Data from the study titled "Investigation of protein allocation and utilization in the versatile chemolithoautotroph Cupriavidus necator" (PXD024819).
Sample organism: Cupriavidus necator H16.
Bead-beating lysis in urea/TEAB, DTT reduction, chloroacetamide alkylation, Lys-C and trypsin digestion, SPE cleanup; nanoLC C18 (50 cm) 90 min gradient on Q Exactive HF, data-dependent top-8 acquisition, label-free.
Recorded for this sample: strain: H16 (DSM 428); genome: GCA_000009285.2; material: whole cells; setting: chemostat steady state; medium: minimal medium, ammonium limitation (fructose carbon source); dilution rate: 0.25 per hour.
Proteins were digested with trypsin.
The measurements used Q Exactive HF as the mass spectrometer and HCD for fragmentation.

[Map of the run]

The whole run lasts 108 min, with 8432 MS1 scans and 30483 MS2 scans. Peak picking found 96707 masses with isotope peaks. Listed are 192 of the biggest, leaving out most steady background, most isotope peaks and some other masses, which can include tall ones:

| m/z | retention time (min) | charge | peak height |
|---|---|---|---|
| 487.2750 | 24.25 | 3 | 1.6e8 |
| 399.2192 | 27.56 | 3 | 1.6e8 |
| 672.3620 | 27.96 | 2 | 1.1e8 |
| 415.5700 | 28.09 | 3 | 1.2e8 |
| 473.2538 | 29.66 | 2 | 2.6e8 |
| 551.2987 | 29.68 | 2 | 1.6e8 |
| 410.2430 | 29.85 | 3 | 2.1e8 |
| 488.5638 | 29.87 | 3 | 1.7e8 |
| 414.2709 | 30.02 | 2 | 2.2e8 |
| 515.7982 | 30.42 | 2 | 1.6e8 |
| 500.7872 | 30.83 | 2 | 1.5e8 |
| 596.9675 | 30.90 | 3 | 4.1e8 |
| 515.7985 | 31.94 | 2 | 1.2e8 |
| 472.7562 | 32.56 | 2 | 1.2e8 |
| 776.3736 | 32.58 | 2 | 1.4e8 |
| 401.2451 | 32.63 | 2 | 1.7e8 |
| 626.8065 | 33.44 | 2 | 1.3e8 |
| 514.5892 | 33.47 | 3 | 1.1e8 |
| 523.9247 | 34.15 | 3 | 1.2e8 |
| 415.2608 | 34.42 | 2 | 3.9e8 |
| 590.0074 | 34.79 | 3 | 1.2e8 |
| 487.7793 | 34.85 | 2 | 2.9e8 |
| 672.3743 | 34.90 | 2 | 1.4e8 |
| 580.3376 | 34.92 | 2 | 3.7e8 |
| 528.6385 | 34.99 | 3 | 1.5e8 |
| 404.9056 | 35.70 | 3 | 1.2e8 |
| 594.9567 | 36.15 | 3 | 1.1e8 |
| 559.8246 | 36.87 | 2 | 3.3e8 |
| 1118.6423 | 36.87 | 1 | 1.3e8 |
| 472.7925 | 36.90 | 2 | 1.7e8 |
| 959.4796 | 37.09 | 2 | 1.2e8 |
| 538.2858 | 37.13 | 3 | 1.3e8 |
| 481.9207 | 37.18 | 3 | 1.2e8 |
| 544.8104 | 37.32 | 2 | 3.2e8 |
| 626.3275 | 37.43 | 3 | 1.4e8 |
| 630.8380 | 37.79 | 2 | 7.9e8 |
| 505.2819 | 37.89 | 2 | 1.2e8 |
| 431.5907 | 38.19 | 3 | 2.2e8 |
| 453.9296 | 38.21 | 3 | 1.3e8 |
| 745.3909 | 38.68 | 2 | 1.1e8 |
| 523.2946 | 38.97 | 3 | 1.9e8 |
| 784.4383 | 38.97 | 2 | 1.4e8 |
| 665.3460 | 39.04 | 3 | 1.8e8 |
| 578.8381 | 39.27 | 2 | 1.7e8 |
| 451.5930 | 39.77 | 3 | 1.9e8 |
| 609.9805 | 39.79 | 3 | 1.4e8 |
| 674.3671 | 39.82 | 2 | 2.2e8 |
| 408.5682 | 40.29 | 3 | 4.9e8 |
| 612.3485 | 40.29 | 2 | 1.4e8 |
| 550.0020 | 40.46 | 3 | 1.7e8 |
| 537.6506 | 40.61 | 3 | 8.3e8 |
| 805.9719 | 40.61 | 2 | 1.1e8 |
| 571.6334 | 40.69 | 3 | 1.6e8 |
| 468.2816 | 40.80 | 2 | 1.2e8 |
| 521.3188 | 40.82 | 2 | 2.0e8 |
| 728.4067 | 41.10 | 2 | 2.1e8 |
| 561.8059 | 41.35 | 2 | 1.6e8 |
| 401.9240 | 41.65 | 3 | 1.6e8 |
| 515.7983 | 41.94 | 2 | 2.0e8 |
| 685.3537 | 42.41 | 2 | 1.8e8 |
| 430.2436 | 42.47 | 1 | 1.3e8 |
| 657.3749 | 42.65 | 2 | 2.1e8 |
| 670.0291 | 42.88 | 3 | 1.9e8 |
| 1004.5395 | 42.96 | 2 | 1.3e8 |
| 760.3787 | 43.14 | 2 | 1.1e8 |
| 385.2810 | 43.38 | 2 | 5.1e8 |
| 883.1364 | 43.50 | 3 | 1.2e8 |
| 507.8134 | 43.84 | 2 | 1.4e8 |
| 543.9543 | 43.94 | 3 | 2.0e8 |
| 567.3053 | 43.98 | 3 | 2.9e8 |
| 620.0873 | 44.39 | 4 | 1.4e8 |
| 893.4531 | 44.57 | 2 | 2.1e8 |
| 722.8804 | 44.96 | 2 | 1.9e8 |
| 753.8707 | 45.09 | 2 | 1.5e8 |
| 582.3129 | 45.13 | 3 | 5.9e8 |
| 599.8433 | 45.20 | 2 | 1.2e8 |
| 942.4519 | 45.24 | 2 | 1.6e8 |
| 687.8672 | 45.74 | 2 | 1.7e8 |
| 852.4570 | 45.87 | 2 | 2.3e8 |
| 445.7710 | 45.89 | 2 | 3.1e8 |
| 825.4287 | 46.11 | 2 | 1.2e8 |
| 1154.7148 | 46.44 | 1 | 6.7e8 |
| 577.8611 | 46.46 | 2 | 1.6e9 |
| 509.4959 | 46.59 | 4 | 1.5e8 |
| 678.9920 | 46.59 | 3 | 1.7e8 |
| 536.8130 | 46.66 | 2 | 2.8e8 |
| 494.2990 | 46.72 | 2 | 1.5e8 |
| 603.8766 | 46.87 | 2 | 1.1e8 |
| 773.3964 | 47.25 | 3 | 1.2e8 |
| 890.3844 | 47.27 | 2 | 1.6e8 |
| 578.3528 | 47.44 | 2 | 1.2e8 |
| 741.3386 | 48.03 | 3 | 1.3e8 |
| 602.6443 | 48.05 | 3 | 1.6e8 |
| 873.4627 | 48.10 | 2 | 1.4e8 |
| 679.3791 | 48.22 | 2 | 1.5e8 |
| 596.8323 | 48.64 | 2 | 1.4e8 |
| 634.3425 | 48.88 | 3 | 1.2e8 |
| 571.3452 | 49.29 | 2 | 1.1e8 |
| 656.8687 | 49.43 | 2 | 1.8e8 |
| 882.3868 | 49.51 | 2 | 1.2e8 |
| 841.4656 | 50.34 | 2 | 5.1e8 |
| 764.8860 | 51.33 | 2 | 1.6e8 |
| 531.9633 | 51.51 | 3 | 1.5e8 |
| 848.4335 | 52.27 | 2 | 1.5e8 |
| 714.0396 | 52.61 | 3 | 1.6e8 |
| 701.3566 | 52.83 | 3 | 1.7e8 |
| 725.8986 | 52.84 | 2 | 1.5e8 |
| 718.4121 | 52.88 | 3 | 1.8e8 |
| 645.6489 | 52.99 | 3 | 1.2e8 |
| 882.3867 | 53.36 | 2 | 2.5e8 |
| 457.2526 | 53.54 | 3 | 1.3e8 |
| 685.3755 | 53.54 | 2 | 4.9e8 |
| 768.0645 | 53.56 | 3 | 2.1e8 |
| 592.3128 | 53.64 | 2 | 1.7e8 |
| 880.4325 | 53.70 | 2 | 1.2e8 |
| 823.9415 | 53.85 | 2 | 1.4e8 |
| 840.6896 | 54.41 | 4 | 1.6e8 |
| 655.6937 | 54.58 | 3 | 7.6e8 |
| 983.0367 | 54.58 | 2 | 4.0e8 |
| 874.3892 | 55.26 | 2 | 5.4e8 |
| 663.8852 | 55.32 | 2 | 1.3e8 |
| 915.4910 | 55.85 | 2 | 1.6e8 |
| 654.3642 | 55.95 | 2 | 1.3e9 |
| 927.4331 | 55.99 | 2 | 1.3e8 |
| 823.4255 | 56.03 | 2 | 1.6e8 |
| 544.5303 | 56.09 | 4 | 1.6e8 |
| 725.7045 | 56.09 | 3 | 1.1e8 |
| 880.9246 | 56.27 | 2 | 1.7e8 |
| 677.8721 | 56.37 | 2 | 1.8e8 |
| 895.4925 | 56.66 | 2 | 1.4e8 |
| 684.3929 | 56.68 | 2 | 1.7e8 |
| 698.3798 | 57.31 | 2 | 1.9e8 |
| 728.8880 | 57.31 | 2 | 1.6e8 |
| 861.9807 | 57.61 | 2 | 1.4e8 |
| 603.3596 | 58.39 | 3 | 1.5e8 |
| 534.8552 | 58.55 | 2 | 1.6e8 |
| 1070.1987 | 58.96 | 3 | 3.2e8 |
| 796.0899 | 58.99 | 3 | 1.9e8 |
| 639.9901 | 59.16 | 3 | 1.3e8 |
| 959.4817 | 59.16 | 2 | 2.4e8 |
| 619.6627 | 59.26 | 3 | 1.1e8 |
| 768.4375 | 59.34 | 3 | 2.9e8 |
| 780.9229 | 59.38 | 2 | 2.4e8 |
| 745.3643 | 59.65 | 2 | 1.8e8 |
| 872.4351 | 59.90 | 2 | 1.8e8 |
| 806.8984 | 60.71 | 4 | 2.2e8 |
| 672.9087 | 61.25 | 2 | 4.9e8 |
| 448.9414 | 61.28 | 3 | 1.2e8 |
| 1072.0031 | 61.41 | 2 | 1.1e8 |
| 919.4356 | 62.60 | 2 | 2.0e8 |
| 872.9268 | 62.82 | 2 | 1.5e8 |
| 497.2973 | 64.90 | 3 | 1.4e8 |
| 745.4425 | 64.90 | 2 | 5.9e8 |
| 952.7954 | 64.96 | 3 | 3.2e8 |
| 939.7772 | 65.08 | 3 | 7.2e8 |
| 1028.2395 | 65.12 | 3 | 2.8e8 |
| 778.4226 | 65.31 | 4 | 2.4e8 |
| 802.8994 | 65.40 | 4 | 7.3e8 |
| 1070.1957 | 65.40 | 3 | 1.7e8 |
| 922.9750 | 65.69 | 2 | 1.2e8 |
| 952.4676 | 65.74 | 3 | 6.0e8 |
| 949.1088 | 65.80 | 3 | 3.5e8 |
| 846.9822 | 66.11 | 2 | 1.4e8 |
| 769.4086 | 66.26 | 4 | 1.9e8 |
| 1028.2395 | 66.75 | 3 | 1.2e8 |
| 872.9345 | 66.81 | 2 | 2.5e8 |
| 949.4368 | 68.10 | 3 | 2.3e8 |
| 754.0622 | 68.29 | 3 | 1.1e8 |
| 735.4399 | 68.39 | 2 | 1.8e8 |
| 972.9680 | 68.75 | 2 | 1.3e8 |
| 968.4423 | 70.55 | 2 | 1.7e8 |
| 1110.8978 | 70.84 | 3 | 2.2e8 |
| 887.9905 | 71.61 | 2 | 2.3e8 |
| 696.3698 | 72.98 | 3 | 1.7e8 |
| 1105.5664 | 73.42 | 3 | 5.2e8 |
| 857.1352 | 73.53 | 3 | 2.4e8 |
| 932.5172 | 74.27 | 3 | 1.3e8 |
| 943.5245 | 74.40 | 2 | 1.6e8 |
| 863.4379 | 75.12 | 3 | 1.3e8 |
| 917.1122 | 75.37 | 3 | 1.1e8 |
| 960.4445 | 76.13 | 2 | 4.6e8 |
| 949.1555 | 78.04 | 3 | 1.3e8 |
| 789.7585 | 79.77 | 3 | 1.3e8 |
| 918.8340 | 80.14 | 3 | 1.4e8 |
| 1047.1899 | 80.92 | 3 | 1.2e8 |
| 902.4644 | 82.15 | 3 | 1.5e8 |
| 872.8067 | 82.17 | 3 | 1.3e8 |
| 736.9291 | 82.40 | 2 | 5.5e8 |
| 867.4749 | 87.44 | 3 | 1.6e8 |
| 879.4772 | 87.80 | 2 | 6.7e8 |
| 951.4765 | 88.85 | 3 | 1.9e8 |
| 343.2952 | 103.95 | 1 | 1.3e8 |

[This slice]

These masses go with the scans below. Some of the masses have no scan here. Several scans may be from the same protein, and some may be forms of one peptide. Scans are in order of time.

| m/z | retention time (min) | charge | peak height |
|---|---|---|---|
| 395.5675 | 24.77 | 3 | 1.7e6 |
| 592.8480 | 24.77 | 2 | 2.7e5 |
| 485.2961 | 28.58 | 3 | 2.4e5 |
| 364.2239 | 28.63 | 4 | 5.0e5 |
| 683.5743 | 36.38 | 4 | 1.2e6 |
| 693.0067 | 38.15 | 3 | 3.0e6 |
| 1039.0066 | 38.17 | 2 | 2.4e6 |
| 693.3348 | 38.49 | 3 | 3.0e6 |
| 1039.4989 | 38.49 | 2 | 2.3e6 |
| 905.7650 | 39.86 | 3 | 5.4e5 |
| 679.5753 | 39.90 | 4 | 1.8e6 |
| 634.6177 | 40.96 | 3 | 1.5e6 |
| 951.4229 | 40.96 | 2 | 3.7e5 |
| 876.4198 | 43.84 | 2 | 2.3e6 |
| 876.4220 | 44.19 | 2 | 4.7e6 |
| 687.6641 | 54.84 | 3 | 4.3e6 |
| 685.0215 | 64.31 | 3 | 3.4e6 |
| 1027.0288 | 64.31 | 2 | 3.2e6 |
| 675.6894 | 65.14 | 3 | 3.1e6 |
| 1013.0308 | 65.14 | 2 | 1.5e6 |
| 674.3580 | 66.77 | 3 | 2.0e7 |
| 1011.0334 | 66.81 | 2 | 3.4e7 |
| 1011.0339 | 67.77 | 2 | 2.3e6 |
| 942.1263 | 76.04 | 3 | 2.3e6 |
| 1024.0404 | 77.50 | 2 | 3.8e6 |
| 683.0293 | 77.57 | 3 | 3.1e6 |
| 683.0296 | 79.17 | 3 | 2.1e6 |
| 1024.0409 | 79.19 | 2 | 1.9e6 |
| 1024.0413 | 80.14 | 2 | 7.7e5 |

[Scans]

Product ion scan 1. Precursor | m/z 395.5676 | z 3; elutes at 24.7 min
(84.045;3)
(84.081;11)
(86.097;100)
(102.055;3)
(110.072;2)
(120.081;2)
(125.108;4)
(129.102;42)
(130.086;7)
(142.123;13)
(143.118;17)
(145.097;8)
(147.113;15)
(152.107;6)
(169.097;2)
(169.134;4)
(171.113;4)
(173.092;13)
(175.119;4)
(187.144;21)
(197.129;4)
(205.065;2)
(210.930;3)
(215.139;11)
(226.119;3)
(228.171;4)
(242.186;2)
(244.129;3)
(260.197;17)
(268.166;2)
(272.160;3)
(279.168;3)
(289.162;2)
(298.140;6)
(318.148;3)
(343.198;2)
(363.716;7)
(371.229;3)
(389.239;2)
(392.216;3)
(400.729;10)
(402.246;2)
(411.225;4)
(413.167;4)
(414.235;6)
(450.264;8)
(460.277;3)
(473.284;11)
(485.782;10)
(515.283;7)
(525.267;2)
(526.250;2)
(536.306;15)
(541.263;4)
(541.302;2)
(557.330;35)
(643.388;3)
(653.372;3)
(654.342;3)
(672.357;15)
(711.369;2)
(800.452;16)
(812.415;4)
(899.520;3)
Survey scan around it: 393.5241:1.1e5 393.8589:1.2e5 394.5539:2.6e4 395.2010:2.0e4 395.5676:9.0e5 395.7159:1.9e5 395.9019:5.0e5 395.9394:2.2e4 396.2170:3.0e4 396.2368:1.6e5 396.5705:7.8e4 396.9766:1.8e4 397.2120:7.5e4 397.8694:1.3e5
Assignment: LTAVKDPAELK
Probability correct: 99%
From: Glyceraldehyde-3-phosphate dehydrogenase (gapA, Q0K700)
Explained peaks:
- 84.05: immonium E-H2O
- 84.08: immonium K-NH3
- 86.10: immonium L/I
- 102.06: immonium E
- 129.10: y1-H2O
- 130.09: y1-NH3
- 143.12: int(AV-CO)
- 145.10: int(TA-CO)
- 147.11: y1
- 169.10: int(PA)
- 171.11: int(AV)
- 173.09: int(TA)
- 187.14: a2
- 197.13: b2-H2O
- 215.14: b2
- 228.17: int(VK)
- 242.19: y2-H2O
- 244.13: int(KD)
- 260.20: y2
- 268.17: b3-H2O
- 272.16: int(TAV)
- 279.17: y5²⁺
- 298.14: int(PAE)
- 343.20: int(VKD)
- 371.23: y3-H2O
- 389.24: y3
- 392.22: y7-NH3²⁺
- 400.73: y7²⁺
- 411.23: int(PAEL)
- 413.17: int(DPAE)
- 414.24: int(AVKD)
- 450.26: y8²⁺
- 460.28: y4
- 485.78: y9²⁺
- 536.31: y10²⁺
- 557.33: y5
- 654.34: y6-H2O
- 672.36: y6
- 800.45: y7
- 899.52: y8

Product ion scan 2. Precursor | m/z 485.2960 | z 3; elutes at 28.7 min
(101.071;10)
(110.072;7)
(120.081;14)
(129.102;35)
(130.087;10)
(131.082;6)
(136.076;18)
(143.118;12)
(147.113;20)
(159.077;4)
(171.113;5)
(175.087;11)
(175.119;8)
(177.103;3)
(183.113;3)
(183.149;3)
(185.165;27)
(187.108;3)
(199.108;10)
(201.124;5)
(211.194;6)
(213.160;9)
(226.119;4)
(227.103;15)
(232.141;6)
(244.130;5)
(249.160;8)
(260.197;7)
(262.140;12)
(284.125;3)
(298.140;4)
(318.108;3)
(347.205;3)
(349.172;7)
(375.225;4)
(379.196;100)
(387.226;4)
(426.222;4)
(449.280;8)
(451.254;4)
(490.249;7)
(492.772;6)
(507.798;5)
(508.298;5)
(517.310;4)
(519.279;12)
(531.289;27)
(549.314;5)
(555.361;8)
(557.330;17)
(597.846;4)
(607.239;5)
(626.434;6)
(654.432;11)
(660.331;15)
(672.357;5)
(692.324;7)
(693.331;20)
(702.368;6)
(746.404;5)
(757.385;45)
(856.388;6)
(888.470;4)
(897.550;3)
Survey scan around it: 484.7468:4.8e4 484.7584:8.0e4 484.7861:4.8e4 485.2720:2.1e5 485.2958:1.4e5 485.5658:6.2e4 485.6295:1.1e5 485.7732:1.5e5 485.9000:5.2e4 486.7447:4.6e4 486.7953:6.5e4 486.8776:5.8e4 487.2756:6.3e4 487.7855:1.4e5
Against scan 1, the neutral mass is about 269.19 Da heavier. Shared peaks include that scan's y1, y2, y5 and y6.
Assignment: IRLTAVKDPAELK
Probability correct: 90%
From: Glyceraldehyde-3-phosphate dehydrogenase (gapA, Q0K700)
Explained peaks:
- 129.10: y1-H2O
- 130.09: y1-NH3
- 147.11: y1
- 260.20: y2
- 449.28: b8²⁺
- 555.36: b5
- 557.33: y5
- 597.85: b11²⁺
- 626.43: a6
- 654.43: b6
- 672.36: y6
- 897.55: b8

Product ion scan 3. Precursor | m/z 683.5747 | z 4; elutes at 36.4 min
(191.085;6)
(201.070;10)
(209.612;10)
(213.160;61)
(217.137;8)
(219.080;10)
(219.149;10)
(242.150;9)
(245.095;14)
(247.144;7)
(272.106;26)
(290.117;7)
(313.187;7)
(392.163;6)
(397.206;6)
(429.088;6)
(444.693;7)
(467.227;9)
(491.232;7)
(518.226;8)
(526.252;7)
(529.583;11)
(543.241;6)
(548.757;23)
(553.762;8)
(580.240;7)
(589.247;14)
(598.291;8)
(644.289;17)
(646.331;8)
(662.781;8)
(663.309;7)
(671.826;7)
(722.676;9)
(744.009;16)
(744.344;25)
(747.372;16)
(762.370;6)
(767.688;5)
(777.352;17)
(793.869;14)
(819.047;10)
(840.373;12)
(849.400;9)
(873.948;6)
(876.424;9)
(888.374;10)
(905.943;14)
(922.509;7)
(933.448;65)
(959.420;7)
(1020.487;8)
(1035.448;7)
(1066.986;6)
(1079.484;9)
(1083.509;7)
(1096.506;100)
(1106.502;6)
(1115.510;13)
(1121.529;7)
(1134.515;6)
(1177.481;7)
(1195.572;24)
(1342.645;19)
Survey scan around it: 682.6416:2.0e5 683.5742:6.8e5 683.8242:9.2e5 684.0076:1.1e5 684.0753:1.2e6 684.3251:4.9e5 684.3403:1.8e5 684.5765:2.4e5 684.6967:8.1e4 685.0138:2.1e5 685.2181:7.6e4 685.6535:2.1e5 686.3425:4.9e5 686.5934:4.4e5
Assignment: VIMSAPSKDDTPM[Oxidation]FVYGVNHESYK
Probability correct: 99%
From: Glyceraldehyde-3-phosphate dehydrogenase (gapA, Q0K700)
Explained peaks:
- 191.09: int(MS-CO)
- 201.07: int(MS-H2O)
- 213.16: b2
- 219.08: int(MS)
- 219.15: int(FV-CO)
- 245.10: int(PM[Oxidation])
- 247.14: int(FV)
- 272.11: int(MSA-H2O)
- 290.12: int(MSA)
- 313.19: int(PSK)
- 392.16: int(PM[Oxidation]F)
- 397.21: y3
- 467.23: y8²⁺
- 491.23: int(PM[Oxidation]FV)
- 526.25: y4
- 529.58: y13³⁺
- 543.24: int(PSKDD)
- 548.76: y9²⁺
- 598.29: y10²⁺
- 644.29: int(PSKDDT)
- 663.31: y5
- 671.83: y11²⁺
- 744.01: y19³⁺
- 744.34: y19³⁺ 13C
- 767.69: y20³⁺
- 777.35: y6
- 793.87: y13²⁺
- 840.37: y22³⁺
- 876.42: y7
- 933.45: y8
- 959.42: y16²⁺
- 1066.99: y18²⁺
- 1079.48: y9-NH3
- 1083.51: y19-CH4SO²⁺
- 1096.51: y9
- 1106.50: y19-H2O²⁺
- 1115.51: y19²⁺
- 1195.57: y10
- 1342.65: y11

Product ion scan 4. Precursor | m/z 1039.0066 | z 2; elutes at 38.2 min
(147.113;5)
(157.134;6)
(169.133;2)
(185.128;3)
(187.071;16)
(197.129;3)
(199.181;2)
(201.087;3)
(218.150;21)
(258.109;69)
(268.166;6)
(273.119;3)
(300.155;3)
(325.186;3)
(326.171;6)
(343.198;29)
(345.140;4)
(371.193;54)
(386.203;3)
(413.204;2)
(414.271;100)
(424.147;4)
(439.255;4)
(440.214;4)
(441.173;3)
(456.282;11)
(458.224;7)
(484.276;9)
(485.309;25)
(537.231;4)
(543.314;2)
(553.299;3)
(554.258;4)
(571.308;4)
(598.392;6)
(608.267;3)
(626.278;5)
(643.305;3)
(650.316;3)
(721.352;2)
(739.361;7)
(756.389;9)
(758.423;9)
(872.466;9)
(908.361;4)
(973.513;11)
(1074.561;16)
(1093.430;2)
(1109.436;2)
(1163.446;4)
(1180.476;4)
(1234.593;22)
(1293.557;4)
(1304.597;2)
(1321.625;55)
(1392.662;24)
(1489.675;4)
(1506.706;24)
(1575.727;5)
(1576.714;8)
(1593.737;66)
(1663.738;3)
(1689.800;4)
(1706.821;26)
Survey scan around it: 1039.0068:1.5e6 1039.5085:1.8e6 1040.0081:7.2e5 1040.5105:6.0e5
Assignment: GEAIISNASC[Carbamidomethyl]TTNC[Carbamidomethyl]LAPVAK
Probability correct: 99%
From: Glyceraldehyde-3-phosphate dehydrogenase (gapA, Q0K700)
Explained peaks:
- 147.11: y1
- 157.13: int(AI-CO)
- 169.13: int(PV-CO)
- 185.13: int(AI)
- 187.07: b2
- 197.13: int(PV)
- 201.09: int(EA)
- 218.15: y2
- 258.11: b3
- 268.17: int(APV)
- 273.12: int(SNA)
- 343.20: a4
- 371.19: b4
- 386.20: int(ISNA)
- 414.27: y4
- 456.28: a5
- 484.28: b5
- 485.31: y5
- 543.31: a6
- 553.30: b6-H2O
- 571.31: b6
- 598.39: y6
- 739.36: b8-NH3
- 756.39: b8
- 758.42: y7
- 872.47: y8
- 973.51: y9
- 1074.56: y10
- 1234.59: y11
- 1304.60: y12-NH3
- 1321.63: y12
- 1392.66: y13
- 1489.68: y14-NH3
- 1506.71: y14
- 1575.73: y15-H2O
- 1576.71: y15-NH3
- 1593.74: y15
- 1663.74: b16
- 1689.80: y16-NH3
- 1706.82: y16

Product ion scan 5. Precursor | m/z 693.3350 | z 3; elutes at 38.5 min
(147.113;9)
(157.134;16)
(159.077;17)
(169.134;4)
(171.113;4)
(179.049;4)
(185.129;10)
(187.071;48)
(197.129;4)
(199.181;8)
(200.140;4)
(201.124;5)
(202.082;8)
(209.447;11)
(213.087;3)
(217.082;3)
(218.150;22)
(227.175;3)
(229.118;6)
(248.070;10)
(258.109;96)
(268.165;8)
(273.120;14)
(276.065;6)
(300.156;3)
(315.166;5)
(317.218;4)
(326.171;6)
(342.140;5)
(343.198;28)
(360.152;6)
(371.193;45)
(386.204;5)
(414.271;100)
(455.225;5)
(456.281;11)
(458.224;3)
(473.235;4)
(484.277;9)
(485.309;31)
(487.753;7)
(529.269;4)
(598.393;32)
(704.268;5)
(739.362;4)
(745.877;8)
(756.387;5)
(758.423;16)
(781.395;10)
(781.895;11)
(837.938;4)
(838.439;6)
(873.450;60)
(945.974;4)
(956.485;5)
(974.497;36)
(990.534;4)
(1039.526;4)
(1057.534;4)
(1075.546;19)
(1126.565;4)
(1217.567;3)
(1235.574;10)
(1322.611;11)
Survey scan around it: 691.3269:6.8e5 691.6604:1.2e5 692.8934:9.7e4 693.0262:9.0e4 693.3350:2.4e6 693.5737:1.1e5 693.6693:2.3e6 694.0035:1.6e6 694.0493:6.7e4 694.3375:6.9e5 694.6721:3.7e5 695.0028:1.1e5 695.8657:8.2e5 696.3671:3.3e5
Against scan 4, the neutral mass is about 0.98 Da heavier. Shared peaks include scan 4's b5, b8, y1, y2, y4, y5, y6 and y7. Moved by the same mass: scan 4's y8 to 873.45, y9 to 974.50, y10 to 1075.55, y11 to 1235.57, y12 to 1322.61.
Assignment: GEAIISNASC[Carbamidomethyl]TTN[Deamidated]C[Carbamidomethyl]LAPVAK
Probability correct: 99%
From: Glyceraldehyde-3-phosphate dehydrogenase (gapA, Q0K700)
Explained peaks:
- 147.11: y1
- 157.13: int(AI-CO)
- 159.08: a2
- 169.13: int(PV-CO)
- 171.11: int(VA)
- 185.13: int(AI)
- 187.07: b2
- 197.13: int(PV)
- 199.18: int(II-CO)
- 200.14: y2-H2O
- 201.12: y2-NH3
- 202.08: int(SN)
- 217.08: int(TN[Deamidated])
- 218.15: y2
- 227.18: int(II)
- 248.07: int(SC[Carbamidomethyl])
- 258.11: b3
- 268.17: int(APV)
- 273.12: int(SNA)
- 276.07: int(N[Deamidated]C[Carbamidomethyl])
- 315.17: int(ISN)
- 317.22: y3
- 343.20: a4
- 360.15: int(SNAS)
- 371.19: b4
- 386.20: int(ISNA)
- 414.27: y4
- 456.28: a5
- 484.28: b5
- 485.31: y5
- 487.75: y9²⁺
- 529.27: y10-H2O²⁺
- 598.39: y6
- 739.36: b8-NH3
- 756.39: b8
- 758.42: y7
- 873.45: y8
- 956.49: y9-H2O
- 974.50: y9
- 1057.53: y10-H2O
- 1075.55: y10
- 1217.57: y11-H2O
- 1235.57: y11
- 1322.61: y12

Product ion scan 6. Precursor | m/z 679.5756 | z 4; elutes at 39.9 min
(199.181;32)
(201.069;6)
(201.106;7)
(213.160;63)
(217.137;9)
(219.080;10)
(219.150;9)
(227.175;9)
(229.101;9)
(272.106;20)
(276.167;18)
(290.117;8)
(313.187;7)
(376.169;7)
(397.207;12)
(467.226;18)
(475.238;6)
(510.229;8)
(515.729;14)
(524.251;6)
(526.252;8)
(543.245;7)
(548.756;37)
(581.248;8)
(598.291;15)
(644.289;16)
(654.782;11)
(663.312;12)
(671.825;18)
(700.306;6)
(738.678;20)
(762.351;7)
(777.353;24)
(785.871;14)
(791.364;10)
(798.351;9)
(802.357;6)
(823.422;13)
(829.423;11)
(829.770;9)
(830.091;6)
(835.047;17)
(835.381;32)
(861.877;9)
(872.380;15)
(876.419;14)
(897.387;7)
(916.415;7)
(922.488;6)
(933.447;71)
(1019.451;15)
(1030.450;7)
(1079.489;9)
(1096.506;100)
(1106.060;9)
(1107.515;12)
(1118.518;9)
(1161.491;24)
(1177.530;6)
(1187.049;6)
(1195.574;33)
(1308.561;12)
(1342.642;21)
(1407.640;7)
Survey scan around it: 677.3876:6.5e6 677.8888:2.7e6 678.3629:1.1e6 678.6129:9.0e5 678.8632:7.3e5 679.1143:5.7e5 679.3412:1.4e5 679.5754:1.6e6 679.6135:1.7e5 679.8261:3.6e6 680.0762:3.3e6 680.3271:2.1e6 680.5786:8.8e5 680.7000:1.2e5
Against scan 3, this peptide measures about 16.00 Da lighter. Recurring here: scan 3's y8, y8²⁺, y9, y9²⁺, y10, y10²⁺, y11 and y11²⁺. Moved by the same mass, divided by the ion's charge: scan 3's y13²⁺ to 785.87, y13³⁺ to 524.25, y19²⁺ to 1107.52, y19³⁺ to 738.68, y20³⁺ to 762.35.
Assignment: VIMSAPSKDDTPMFVYGVNHESYK
Probability correct: 99%
From: Glyceraldehyde-3-phosphate dehydrogenase (gapA, Q0K700)
Explained peaks:
- 201.07: int(MS-H2O)
- 201.11: int(PM-CO)
- 213.16: b2
- 219.08: int(MS)
- 229.10: int(PM)
- 272.11: int(MSA-H2O)
- 290.12: int(MSA)
- 313.19: int(PSK)
- 376.17: int(PMF)
- 397.21: y3
- 467.23: y8²⁺
- 475.24: int(PMFV)
- 524.25: y13³⁺
- 526.25: y4
- 543.25: int(PSKDD)
- 548.76: y9²⁺
- 598.29: y10²⁺
- 644.29: int(PSKDDT)
- 663.31: y5
- 671.83: y11²⁺
- 738.68: y19³⁺
- 762.35: y20³⁺
- 777.35: y6
- 785.87: y13²⁺
- 791.36: y21³⁺
- 835.05: y22³⁺
- 835.38: y22³⁺ 13C
- 876.42: y7
- 916.42: y8-NH3
- 933.45: y8
- 1079.49: y9-NH3
- 1096.51: y9
- 1107.52: y19²⁺
- 1195.57: y10
- 1342.64: y11

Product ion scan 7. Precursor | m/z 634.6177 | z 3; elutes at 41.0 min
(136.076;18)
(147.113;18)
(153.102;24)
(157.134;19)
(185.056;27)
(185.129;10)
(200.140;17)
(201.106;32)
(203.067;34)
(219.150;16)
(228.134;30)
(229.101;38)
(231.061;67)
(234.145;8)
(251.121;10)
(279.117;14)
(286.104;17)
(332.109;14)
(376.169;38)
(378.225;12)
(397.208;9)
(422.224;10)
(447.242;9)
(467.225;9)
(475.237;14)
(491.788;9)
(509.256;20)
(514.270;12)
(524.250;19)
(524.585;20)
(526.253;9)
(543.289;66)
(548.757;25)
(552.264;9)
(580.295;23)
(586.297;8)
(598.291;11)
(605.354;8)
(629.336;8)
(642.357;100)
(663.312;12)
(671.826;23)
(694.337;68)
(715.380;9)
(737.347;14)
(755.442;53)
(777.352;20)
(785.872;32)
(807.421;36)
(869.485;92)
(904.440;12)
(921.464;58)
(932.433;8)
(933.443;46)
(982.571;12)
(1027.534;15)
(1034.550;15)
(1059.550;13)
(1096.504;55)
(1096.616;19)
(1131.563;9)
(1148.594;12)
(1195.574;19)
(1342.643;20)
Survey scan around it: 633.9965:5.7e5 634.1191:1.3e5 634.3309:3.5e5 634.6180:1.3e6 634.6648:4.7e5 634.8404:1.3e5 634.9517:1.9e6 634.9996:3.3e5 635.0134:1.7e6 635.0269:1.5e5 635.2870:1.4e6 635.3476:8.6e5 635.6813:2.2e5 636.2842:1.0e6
Against scan 6, the neutral mass is about 813.44 Da lighter. The peaks in common include scan 6's y9, y9²⁺, y10, y10²⁺, y11, y11²⁺, y13²⁺ and y13³⁺.
Assignment: DDTPMFVYGVNHESYK
Probability correct: 99%
From: Glyceraldehyde-3-phosphate dehydrogenase (gapA, Q0K700)
Explained peaks:
- 136.08: immonium Y
- 147.11: y1
- 203.07: a2
- 231.06: b2
- 332.11: b3
- 376.17: int(PMF)
- 397.21: y3
- 467.23: y8²⁺
- 475.24: int(PMFV)
- 524.25: y13³⁺
- 524.59: y13³⁺ 13C
- 526.25: y4
- 548.76: y9²⁺
- 598.29: y10²⁺
- 663.31: y5
- 671.83: y11²⁺
- 737.35: y12²⁺
- 777.35: y6
- 785.87: y13²⁺
- 933.44: y8
- 1096.50: y9
- 1195.57: y10
- 1342.64: y11
Further peaks fit a co-eluting peptide: RLSADVLNLNINASSTSK [z=3] - y2 234.15, y4 422.22, y5 509.26, b5 543.29, y6 580.30, b6 642.36, y7 694.34, b7 755.44, y8 807.42, b8 869.49, y9 921.46, b9 982.57, y10 1034.55, b10 1096.62, y11 1148.59

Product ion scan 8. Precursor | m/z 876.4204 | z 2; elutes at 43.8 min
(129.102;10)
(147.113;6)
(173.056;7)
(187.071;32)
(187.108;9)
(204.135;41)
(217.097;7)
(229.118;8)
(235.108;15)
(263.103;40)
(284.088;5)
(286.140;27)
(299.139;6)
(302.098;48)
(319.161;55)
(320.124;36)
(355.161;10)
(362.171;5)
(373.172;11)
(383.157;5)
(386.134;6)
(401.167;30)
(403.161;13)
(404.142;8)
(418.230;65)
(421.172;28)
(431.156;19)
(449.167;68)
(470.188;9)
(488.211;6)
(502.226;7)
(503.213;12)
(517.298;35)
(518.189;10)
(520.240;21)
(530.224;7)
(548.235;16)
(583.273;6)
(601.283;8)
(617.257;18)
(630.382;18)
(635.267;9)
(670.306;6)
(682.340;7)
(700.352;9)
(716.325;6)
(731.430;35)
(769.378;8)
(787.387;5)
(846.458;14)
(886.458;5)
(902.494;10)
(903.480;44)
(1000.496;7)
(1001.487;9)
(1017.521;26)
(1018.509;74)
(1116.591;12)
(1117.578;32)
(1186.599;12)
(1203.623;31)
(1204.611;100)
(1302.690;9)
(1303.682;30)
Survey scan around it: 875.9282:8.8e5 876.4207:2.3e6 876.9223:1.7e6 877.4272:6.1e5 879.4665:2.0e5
Assignment: FDGEVSVDGN[Deamidated]TLVVN[Deamidated]GK
Probability correct: 98%
From: Glyceraldehyde-3-phosphate dehydrogenase (gapA, Q0K700)
Explained peaks:
- 129.10: y1-H2O
- 147.11: y1
- 173.06: int(DG)
- 187.07: int(GE)
- 187.11: y2-NH3
- 204.14: y2
- 229.12: int(EV)
- 235.11: a2
- 263.10: b2
- 284.09: int(DGE-H2O)
- 286.14: int(GEV)
- 302.10: int(DGE)
- 319.16: y3
- 320.12: b3
- 373.17: int(GEVS)
- 401.17: int(DGEV)
- 418.23: y4
- 421.17: a4
- 431.16: b4-H2O
- 449.17: b4
- 517.30: y5
- 520.24: a5
- 530.22: b5-H2O
- 548.24: b5
- 617.26: b6-H2O
- 630.38: y6
- 635.27: b6
- 716.33: b7-H2O
- 731.43: y7
- 846.46: y8
- 886.46: y9-NH3
- 903.48: y9
- 1000.50: y10-H2O
- 1001.49: y10-NH3
- 1018.51: y10
- 1117.58: y11
- 1186.60: y12-H2O
- 1204.61: y12
- 1303.68: y13

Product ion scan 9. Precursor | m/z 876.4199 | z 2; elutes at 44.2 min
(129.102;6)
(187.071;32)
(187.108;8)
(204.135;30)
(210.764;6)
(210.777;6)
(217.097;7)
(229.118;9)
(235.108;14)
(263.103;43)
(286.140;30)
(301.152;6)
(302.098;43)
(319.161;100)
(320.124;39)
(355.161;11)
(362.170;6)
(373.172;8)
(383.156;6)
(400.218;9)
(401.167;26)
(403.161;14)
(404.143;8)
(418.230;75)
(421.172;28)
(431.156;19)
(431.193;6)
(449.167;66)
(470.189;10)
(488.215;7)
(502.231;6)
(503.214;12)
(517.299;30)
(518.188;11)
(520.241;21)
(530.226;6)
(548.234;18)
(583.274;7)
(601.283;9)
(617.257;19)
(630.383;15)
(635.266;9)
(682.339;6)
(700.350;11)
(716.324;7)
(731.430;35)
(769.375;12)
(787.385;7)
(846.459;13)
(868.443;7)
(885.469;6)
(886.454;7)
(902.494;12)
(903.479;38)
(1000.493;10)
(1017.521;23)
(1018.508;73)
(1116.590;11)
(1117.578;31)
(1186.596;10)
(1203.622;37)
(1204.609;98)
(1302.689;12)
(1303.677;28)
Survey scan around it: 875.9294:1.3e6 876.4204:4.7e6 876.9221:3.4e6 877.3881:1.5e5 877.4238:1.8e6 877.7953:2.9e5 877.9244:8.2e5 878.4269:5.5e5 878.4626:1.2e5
The same precursor as scan 8 and at about the same time. Shared peaks include scan 8's y6, y7, y8, y9, y10, y11, y12 and y13.
Assignment: FDGEVSVDGN[Deamidated]TLVVN[Deamidated]GK
Probability correct: 98%
From: Glyceraldehyde-3-phosphate dehydrogenase (gapA, Q0K700)
Explained peaks:
- 129.10: y1-H2O
- 187.07: int(GE)
- 187.11: y2-NH3
- 204.14: y2
- 229.12: int(EV)
- 235.11: a2
- 263.10: b2
- 286.14: int(GEV)
- 301.15: y3-H2O
- 302.10: int(DGE)
- 319.16: y3
- 320.12: b3
- 373.17: int(GEVS)
- 400.22: y4-H2O
- 401.17: int(DGEV)
- 418.23: y4
- 421.17: a4
- 431.16: b4-H2O
- 449.17: b4
- 517.30: y5
- 520.24: a5
- 530.23: b5-H2O
- 548.23: b5
- 617.26: b6-H2O
- 630.38: y6
- 635.27: b6
- 716.32: b7-H2O
- 731.43: y7
- 846.46: y8
- 885.47: y9-H2O
- 886.45: y9-NH3
- 903.48: y9
- 1000.49: y10-H2O
- 1018.51: y10
- 1117.58: y11
- 1186.60: y12-H2O
- 1204.61: y12
- 1303.68: y13

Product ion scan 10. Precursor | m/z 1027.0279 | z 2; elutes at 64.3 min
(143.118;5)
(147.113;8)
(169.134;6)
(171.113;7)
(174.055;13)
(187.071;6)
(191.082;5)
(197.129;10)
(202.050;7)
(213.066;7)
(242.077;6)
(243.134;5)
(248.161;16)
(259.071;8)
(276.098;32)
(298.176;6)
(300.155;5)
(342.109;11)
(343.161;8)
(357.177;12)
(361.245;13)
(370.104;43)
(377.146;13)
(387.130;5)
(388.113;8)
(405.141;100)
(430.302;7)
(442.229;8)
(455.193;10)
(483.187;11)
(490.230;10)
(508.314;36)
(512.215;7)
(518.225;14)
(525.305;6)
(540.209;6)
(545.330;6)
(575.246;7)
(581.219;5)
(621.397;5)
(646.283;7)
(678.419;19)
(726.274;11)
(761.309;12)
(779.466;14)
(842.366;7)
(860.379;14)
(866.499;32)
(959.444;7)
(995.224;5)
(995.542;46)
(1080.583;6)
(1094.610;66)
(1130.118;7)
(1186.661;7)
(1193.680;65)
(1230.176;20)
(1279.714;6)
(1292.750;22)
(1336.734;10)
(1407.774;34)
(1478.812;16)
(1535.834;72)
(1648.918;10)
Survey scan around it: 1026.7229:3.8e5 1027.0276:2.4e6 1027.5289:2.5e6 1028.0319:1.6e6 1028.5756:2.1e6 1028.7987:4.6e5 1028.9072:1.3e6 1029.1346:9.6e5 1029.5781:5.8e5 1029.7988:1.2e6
Assignment: W[Dioxidation]GEIGADVVVESTGIFLTK
Probability correct: 90%
From: Glyceraldehyde-3-phosphate dehydrogenase (gapA, Q0K700)
Explained peaks:
- 143.12: int(IG-CO)
- 147.11: y1
- 171.11: int(IG)
- 187.07: int(GE)
- 191.08: a1
- 243.13: int(EI)
- 248.16: y2
- 276.10: b2
- 300.16: int(GEI)
- 343.16: int(GADV)
- 357.18: int(GEIG)
- 361.25: y3
- 377.15: a3
- 387.13: b3-H2O
- 405.14: b3
- 490.23: a4
- 508.31: y4
- 518.23: b4
- 575.25: b5
- 621.40: y5
- 646.28: b6
- 678.42: y6
- 761.31: b7
- 779.47: y7
- 842.37: b8-H2O
- 860.38: b8
- 866.50: y8
- 959.44: b9
- 995.54: y9
- 1094.61: y10
- 1193.68: y11
- 1292.75: y12
- 1407.77: y13
- 1478.81: y14
- 1535.83: y15
- 1648.92: y16

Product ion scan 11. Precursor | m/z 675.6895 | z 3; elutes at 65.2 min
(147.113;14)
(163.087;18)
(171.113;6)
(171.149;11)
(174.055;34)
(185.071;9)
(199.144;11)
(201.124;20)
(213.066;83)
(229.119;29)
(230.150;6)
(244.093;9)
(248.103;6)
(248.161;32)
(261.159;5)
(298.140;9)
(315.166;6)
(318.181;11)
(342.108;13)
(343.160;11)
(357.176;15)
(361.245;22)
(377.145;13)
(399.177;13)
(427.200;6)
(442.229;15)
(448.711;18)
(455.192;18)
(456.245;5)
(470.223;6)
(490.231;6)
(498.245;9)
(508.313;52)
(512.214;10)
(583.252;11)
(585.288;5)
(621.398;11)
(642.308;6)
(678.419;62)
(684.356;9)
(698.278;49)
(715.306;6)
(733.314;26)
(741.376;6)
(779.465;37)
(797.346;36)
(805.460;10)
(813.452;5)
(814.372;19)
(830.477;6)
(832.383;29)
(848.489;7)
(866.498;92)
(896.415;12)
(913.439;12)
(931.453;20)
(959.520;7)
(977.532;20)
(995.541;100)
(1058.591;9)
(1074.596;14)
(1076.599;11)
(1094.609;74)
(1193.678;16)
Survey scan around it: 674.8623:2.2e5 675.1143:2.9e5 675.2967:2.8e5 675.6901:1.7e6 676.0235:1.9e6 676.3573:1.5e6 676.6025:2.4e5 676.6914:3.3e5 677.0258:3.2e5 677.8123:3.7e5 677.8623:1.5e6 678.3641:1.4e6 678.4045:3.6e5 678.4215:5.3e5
Relative to scan 10, the neutral mass is about 27.99 Da lighter. Shared peaks include scan 10's y4, y5, y6, y7, y8, y9, y10 and y11. Moved by the same mass: scan 10's b2 to 248.10, b3 to 377.15, b4 to 490.23, b7 to 733.31, b8 to 832.38.
Assignment: W[Trp->Kynurenin]GEIGADVVVESTGIFLTK
Probability correct: 90%
From: Glyceraldehyde-3-phosphate dehydrogenase (gapA, Q0K700)
Explained peaks:
- 147.11: y1
- 163.09: a1
- 171.11: int(IG)
- 171.15: int(VV-CO)
- 199.14: int(VV)
- 201.12: int(VE-CO)
- 229.12: int(VE)
- 230.15: y2-H2O
- 244.09: int(GAD)
- 248.10: b2
- 248.16: y2
- 261.16: int(IF)
- 318.18: int(GIF)
- 343.16: int(GADV)
- 357.18: int(GEIG)
- 361.25: y3
- 377.15: b3
- 490.23: b4
- 508.31: y4
- 621.40: y5
- 678.42: y6
- 715.31: b7-H2O
- 733.31: b7
- 779.47: y7
- 814.37: b8-H2O
- 832.38: b8
- 848.49: y8-H2O
- 866.50: y8
- 913.44: b9-H2O
- 931.45: b9
- 977.53: y9-H2O
- 995.54: y9
- 1076.60: y10-H2O
- 1094.61: y10
- 1193.68: y11

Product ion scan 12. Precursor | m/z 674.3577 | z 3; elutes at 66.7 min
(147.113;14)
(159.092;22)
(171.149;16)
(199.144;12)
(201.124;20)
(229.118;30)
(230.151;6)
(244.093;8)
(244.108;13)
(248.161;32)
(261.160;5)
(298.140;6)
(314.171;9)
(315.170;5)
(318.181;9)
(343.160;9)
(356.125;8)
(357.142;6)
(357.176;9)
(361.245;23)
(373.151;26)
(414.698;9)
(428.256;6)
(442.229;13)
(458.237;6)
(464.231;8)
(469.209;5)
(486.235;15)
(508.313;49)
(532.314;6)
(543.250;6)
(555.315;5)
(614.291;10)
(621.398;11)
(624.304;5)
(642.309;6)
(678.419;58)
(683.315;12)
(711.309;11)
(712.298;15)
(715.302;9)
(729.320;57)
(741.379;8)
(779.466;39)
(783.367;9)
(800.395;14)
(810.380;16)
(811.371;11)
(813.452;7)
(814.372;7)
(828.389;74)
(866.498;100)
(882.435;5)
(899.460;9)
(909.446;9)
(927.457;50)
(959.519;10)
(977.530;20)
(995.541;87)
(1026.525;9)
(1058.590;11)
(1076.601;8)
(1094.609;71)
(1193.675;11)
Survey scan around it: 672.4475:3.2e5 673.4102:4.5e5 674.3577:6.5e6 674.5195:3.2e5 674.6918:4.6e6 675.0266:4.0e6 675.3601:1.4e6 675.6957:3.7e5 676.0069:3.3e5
Relative to scan 11, the neutral mass is about 4.00 Da lighter. Shared peaks include scan 11's y4, y5, y6, y7, y8, y9, y10 and y11. Moved by the same mass: scan 11's b2 to 244.11, b3 to 373.15, b4 to 486.24, b7 to 729.32, b8 to 828.39.
Assignment: WGEIGADVVVESTGIFLTK
Probability correct: 99%
From: Glyceraldehyde-3-phosphate dehydrogenase (gapA, Q0K700)
Explained peaks:
- 147.11: y1
- 159.09: immonium W
- 171.15: int(VV-CO)
- 199.14: int(VV)
- 201.12: int(VE-CO)
- 229.12: int(VE)
- 230.15: y2-H2O
- 244.09: int(GAD)
- 244.11: b2
- 248.16: y2
- 261.16: int(IF)
- 314.17: int(DVV)
- 318.18: int(GIF)
- 343.16: int(GADV)
- 357.18: int(GEIG)
- 361.25: y3
- 373.15: b3
- 458.24: a4
- 486.24: b4
- 508.31: y4
- 614.29: b6
- 621.40: y5
- 678.42: y6
- 711.31: b7-H2O
- 729.32: b7
- 779.47: y7
- 800.40: a8
- 810.38: b8-H2O
- 828.39: b8
- 866.50: y8
- 899.46: a9
- 909.45: b9-H2O
- 927.46: b9
- 977.53: y9-H2O
- 995.54: y9
- 1026.53: b10
- 1076.60: y10-H2O
- 1094.61: y10
- 1193.68: y11

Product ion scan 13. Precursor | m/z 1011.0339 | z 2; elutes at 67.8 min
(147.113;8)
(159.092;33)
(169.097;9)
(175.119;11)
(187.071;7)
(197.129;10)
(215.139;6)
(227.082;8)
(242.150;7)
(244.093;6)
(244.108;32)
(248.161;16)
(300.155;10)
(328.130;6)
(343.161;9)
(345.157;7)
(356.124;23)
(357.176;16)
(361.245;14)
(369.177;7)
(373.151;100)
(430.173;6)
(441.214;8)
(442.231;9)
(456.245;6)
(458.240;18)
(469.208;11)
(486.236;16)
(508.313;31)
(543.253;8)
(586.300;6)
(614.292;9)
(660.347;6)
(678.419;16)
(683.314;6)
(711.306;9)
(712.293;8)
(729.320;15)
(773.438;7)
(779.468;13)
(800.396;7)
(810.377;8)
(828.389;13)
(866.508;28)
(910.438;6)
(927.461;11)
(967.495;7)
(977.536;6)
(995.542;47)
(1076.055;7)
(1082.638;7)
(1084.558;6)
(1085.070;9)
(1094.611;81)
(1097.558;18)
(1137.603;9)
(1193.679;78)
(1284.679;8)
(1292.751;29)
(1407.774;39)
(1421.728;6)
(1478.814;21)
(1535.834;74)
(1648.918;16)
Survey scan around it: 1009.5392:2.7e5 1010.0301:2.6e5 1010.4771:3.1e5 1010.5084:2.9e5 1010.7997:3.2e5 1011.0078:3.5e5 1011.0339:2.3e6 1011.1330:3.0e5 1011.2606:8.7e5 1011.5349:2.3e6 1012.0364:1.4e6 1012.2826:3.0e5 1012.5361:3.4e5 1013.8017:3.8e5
The same neutral mass as scan 12, in a different charge state. Recurring here: that scan's y2, y3, y4, y6, y7, y9, y10 and y11.
Assignment: WGEIGADVVVESTGIFLTK
Probability correct: 99%
From: Glyceraldehyde-3-phosphate dehydrogenase (gapA, Q0K700)
Explained peaks:
- 147.11: y1
- 159.09: immonium W
- 187.07: int(GE)
- 197.13: int(LT-H2O)
- 215.14: int(LT)
- 242.15: int(IGA)
- 244.09: int(GAD)
- 244.11: b2
- 248.16: y2
- 300.16: int(GEI)
- 343.16: int(GADV)
- 345.16: a3
- 357.18: int(GEIG)
- 361.25: y3
- 373.15: b3
- 458.24: a4
- 486.24: b4
- 508.31: y4
- 543.25: b5
- 586.30: a6
- 614.29: b6
- 678.42: y6
- 711.31: b7-H2O
- 729.32: b7
- 779.47: y7
- 800.40: a8
- 810.38: b8-H2O
- 828.39: b8
- 927.46: b9
- 977.54: y9-H2O
- 995.54: y9
- 1094.61: y10
- 1193.68: y11
- 1292.75: y12
- 1407.77: y13
- 1478.81: y14
- 1535.83: y15
- 1648.92: y16

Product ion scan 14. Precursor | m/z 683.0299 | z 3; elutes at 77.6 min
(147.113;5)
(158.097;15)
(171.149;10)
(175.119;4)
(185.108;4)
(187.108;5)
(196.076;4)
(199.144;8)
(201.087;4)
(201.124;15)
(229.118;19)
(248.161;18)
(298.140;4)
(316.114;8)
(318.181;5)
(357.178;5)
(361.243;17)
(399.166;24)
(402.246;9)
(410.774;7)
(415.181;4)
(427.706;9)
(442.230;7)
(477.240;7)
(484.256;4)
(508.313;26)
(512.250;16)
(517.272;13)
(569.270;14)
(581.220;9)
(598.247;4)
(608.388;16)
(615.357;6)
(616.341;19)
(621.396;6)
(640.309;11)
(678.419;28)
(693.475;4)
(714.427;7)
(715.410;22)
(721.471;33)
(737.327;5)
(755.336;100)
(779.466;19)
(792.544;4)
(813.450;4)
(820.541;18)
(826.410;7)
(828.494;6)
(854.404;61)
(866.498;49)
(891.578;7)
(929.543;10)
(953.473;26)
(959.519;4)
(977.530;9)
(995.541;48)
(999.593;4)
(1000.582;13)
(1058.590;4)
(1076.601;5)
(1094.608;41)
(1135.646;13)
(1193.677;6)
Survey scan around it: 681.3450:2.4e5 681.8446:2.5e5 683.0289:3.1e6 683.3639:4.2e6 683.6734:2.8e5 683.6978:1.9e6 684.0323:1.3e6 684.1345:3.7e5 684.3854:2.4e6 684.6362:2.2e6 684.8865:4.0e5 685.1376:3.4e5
Compared with scan 13, the neutral mass is about 26.01 Da heavier. The peaks in common include that scan's y2, y3, y4, y6, y7, y9, y10 and y11. Shifted by that mass: scan 13's b3 to 399.17, b4 to 512.25, b5 to 569.27, b6 to 640.31, b7 to 755.34.
Assignment: [Delta:H(2)C(2)]-WGEIGADVVVESTGIFLTK
Probability correct: 90%
From: Glyceraldehyde-3-phosphate dehydrogenase (gapA, Q0K700)
Explained peaks:
- 147.11: y1
- 171.15: int(VV-CO)
- 185.11: a1
- 199.14: int(VV)
- 201.12: int(VE-CO)
- 229.12: int(VE)
- 248.16: y2
- 318.18: int(GIF)
- 357.18: int(GEIG)
- 361.24: y3
- 399.17: b3
- 484.26: a4
- 508.31: y4
- 512.25: b4
- 569.27: b5
- 621.40: y5
- 640.31: b6
- 678.42: y6
- 737.33: b7-H2O
- 755.34: b7
- 779.47: y7
- 826.41: a8
- 854.40: b8
- 866.50: y8
- 953.47: b9
- 977.53: y9-H2O
- 995.54: y9
- 1076.60: y10-H2O
- 1094.61: y10
- 1193.68: y11

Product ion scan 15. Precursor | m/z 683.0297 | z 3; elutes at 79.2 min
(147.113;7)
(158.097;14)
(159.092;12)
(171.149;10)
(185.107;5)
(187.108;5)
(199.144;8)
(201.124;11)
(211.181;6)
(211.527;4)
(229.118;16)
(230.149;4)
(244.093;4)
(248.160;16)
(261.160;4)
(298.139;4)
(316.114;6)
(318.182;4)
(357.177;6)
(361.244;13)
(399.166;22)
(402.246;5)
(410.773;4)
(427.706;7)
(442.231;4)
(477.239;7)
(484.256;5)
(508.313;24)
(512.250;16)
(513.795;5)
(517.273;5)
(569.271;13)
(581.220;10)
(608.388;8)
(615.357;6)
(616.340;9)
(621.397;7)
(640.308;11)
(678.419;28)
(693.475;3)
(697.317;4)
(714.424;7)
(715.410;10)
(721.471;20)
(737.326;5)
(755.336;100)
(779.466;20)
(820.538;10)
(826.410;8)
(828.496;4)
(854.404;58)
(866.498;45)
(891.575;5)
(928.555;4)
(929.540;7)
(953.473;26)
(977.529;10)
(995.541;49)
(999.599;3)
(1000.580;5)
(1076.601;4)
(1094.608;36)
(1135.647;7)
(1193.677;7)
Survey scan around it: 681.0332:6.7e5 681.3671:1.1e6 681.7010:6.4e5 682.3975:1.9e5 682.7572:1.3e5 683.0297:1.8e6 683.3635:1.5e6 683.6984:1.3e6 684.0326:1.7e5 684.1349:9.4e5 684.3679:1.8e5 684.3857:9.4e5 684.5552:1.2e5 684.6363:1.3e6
Same precursor as scan 14, but 2 min later. Recurring here: scan 14's y4, y5, y6, y7, y8, y9, y10 and y11.
Assignment: [Delta:H(2)C(2)]-WGEIGADVVVESTGIFLTK
Probability correct: 90%
From: Glyceraldehyde-3-phosphate dehydrogenase (gapA, Q0K700)
Explained peaks:
- 147.11: y1
- 159.09: immonium W
- 171.15: int(VV-CO)
- 185.11: a1
- 199.14: int(VV)
- 201.12: int(VE-CO)
- 229.12: int(VE)
- 230.15: y2-H2O
- 244.09: int(GAD)
- 248.16: y2
- 261.16: int(IF)
- 318.18: int(GIF)
- 357.18: int(GEIG)
- 361.24: y3
- 399.17: b3
- 484.26: a4
- 508.31: y4
- 512.25: b4
- 569.27: b5
- 621.40: y5
- 640.31: b6
- 678.42: y6
- 737.33: b7-H2O
- 755.34: b7
- 779.47: y7
- 826.41: a8
- 854.40: b8
- 866.50: y8
- 953.47: b9
- 977.53: y9-H2O
- 995.54: y9
- 1076.60: y10-H2O
- 1094.61: y10
- 1193.68: y11

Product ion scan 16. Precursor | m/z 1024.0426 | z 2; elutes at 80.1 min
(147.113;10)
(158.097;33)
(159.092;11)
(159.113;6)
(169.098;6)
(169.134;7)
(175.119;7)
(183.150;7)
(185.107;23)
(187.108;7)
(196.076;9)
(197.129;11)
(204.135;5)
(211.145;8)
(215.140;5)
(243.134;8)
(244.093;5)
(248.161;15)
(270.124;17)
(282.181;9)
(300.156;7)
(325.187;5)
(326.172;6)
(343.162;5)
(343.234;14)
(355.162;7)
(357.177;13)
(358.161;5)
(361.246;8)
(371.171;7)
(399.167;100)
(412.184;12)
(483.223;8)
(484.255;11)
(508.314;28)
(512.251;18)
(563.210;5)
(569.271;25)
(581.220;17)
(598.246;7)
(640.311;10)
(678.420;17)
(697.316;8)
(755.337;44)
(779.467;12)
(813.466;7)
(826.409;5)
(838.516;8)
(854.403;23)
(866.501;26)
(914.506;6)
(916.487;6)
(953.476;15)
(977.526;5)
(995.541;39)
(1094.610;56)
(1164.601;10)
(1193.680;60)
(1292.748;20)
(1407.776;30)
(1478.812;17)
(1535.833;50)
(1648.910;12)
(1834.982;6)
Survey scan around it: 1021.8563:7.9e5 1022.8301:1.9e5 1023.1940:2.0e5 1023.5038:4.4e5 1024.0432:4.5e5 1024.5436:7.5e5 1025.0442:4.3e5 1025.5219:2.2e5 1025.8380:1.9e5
Same neutral mass as scan 14, in a different charge state, but 3 min later. Shared peaks include scan 14's y3, y4, y6, y7, y8, y9, y10 and y11.
Assignment: [Delta:H(2)C(2)]-WGEIGADVVVESTGIFLTK
Probability correct: 90%
From: Glyceraldehyde-3-phosphate dehydrogenase (gapA, Q0K700)
Explained peaks:
- 147.11: y1
- 159.09: immonium W
- 185.11: a1
- 197.13: int(LT-H2O)
- 215.14: int(LT)
- 243.13: int(EI)
- 244.09: int(GAD)
- 248.16: y2
- 270.12: b2
- 300.16: int(GEI)
- 343.16: int(GADV)
- 343.23: y3-H2O
- 357.18: int(GEIG)
- 361.25: y3
- 371.17: a3
- 399.17: b3
- 484.26: a4
- 508.31: y4
- 512.25: b4
- 569.27: b5
- 640.31: b6
- 678.42: y6
- 755.34: b7
- 779.47: y7
- 826.41: a8
- 854.40: b8
- 866.50: y8
- 953.48: b9
- 977.53: y9-H2O
- 995.54: y9
- 1094.61: y10
- 1193.68: y11
- 1292.75: y12
- 1407.78: y13
- 1478.81: y14
- 1535.83: y15
- 1648.91: y16
- 1834.98: y18

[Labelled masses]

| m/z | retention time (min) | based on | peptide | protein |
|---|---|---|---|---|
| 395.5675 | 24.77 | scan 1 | LTAVKDPAELK | gapA |
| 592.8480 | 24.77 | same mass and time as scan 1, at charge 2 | LTAVKDPAELK | gapA |
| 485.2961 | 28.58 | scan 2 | IRLTAVKDPAELK | gapA |
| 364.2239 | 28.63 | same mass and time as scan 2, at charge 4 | IRLTAVKDPAELK | gapA |
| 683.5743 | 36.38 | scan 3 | VIMSAPSKDDTPM[Oxidation]FVYGVNHESYK | gapA |
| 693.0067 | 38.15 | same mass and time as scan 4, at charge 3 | GEAIISNASC[Carbamidomethyl]TTNC[Carbamidomethyl]LAPVAK | gapA |
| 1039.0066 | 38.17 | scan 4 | GEAIISNASC[Carbamidomethyl]TTNC[Carbamidomethyl]LAPVAK | gapA |
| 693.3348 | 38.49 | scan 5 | GEAIISNASC[Carbamidomethyl]TTN[Deamidated]C[Carbamidomethyl]LAPVAK | gapA |
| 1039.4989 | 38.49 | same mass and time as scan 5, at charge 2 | GEAIISNASC[Carbamidomethyl]TTN[Deamidated]C[Carbamidomethyl]LAPVAK | gapA |
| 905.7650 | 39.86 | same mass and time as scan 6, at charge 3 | VIMSAPSKDDTPMFVYGVNHESYK | gapA |
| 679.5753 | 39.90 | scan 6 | VIMSAPSKDDTPMFVYGVNHESYK | gapA |
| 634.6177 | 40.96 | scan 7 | DDTPMFVYGVNHESYK | gapA |
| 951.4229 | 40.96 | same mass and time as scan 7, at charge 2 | DDTPMFVYGVNHESYK | gapA |
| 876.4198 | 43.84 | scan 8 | FDGEVSVDGN[Deamidated]TLVVN[Deamidated]GK | gapA |
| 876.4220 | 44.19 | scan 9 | FDGEVSVDGN[Deamidated]TLVVN[Deamidated]GK | gapA |
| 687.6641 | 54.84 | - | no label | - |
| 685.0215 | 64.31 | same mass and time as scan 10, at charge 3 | W[Dioxidation]GEIGADVVVESTGIFLTK | gapA |
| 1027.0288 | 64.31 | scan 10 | W[Dioxidation]GEIGADVVVESTGIFLTK | gapA |
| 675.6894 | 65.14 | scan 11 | W[Trp->Kynurenin]GEIGADVVVESTGIFLTK | gapA |
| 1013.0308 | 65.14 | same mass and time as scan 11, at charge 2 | W[Trp->Kynurenin]GEIGADVVVESTGIFLTK | gapA |
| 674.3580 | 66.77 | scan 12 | WGEIGADVVVESTGIFLTK | gapA |
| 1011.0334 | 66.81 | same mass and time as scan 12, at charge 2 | WGEIGADVVVESTGIFLTK | gapA |
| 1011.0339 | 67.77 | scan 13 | WGEIGADVVVESTGIFLTK | gapA |
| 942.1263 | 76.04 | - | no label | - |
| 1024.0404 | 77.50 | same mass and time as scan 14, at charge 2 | [Delta:H(2)C(2)]-WGEIGADVVVESTGIFLTK | gapA |
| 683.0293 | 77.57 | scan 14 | [Delta:H(2)C(2)]-WGEIGADVVVESTGIFLTK | gapA |
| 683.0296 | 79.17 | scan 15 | [Delta:H(2)C(2)]-WGEIGADVVVESTGIFLTK | gapA |
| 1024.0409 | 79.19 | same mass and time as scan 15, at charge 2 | [Delta:H(2)C(2)]-WGEIGADVVVESTGIFLTK | gapA |
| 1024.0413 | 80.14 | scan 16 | [Delta:H(2)C(2)]-WGEIGADVVVESTGIFLTK | gapA |

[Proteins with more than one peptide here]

- Scans 1, 2, 3, 4, 5, 6, 7, 8, 9, 10, 11, 12, 13, 14, 15 and 16: 7 peptides of Glyceraldehyde-3-phosphate dehydrogenase (gapA, Q0K700). These scans cover residues 55-71, 73-104 and 118-161 of its 332 residues.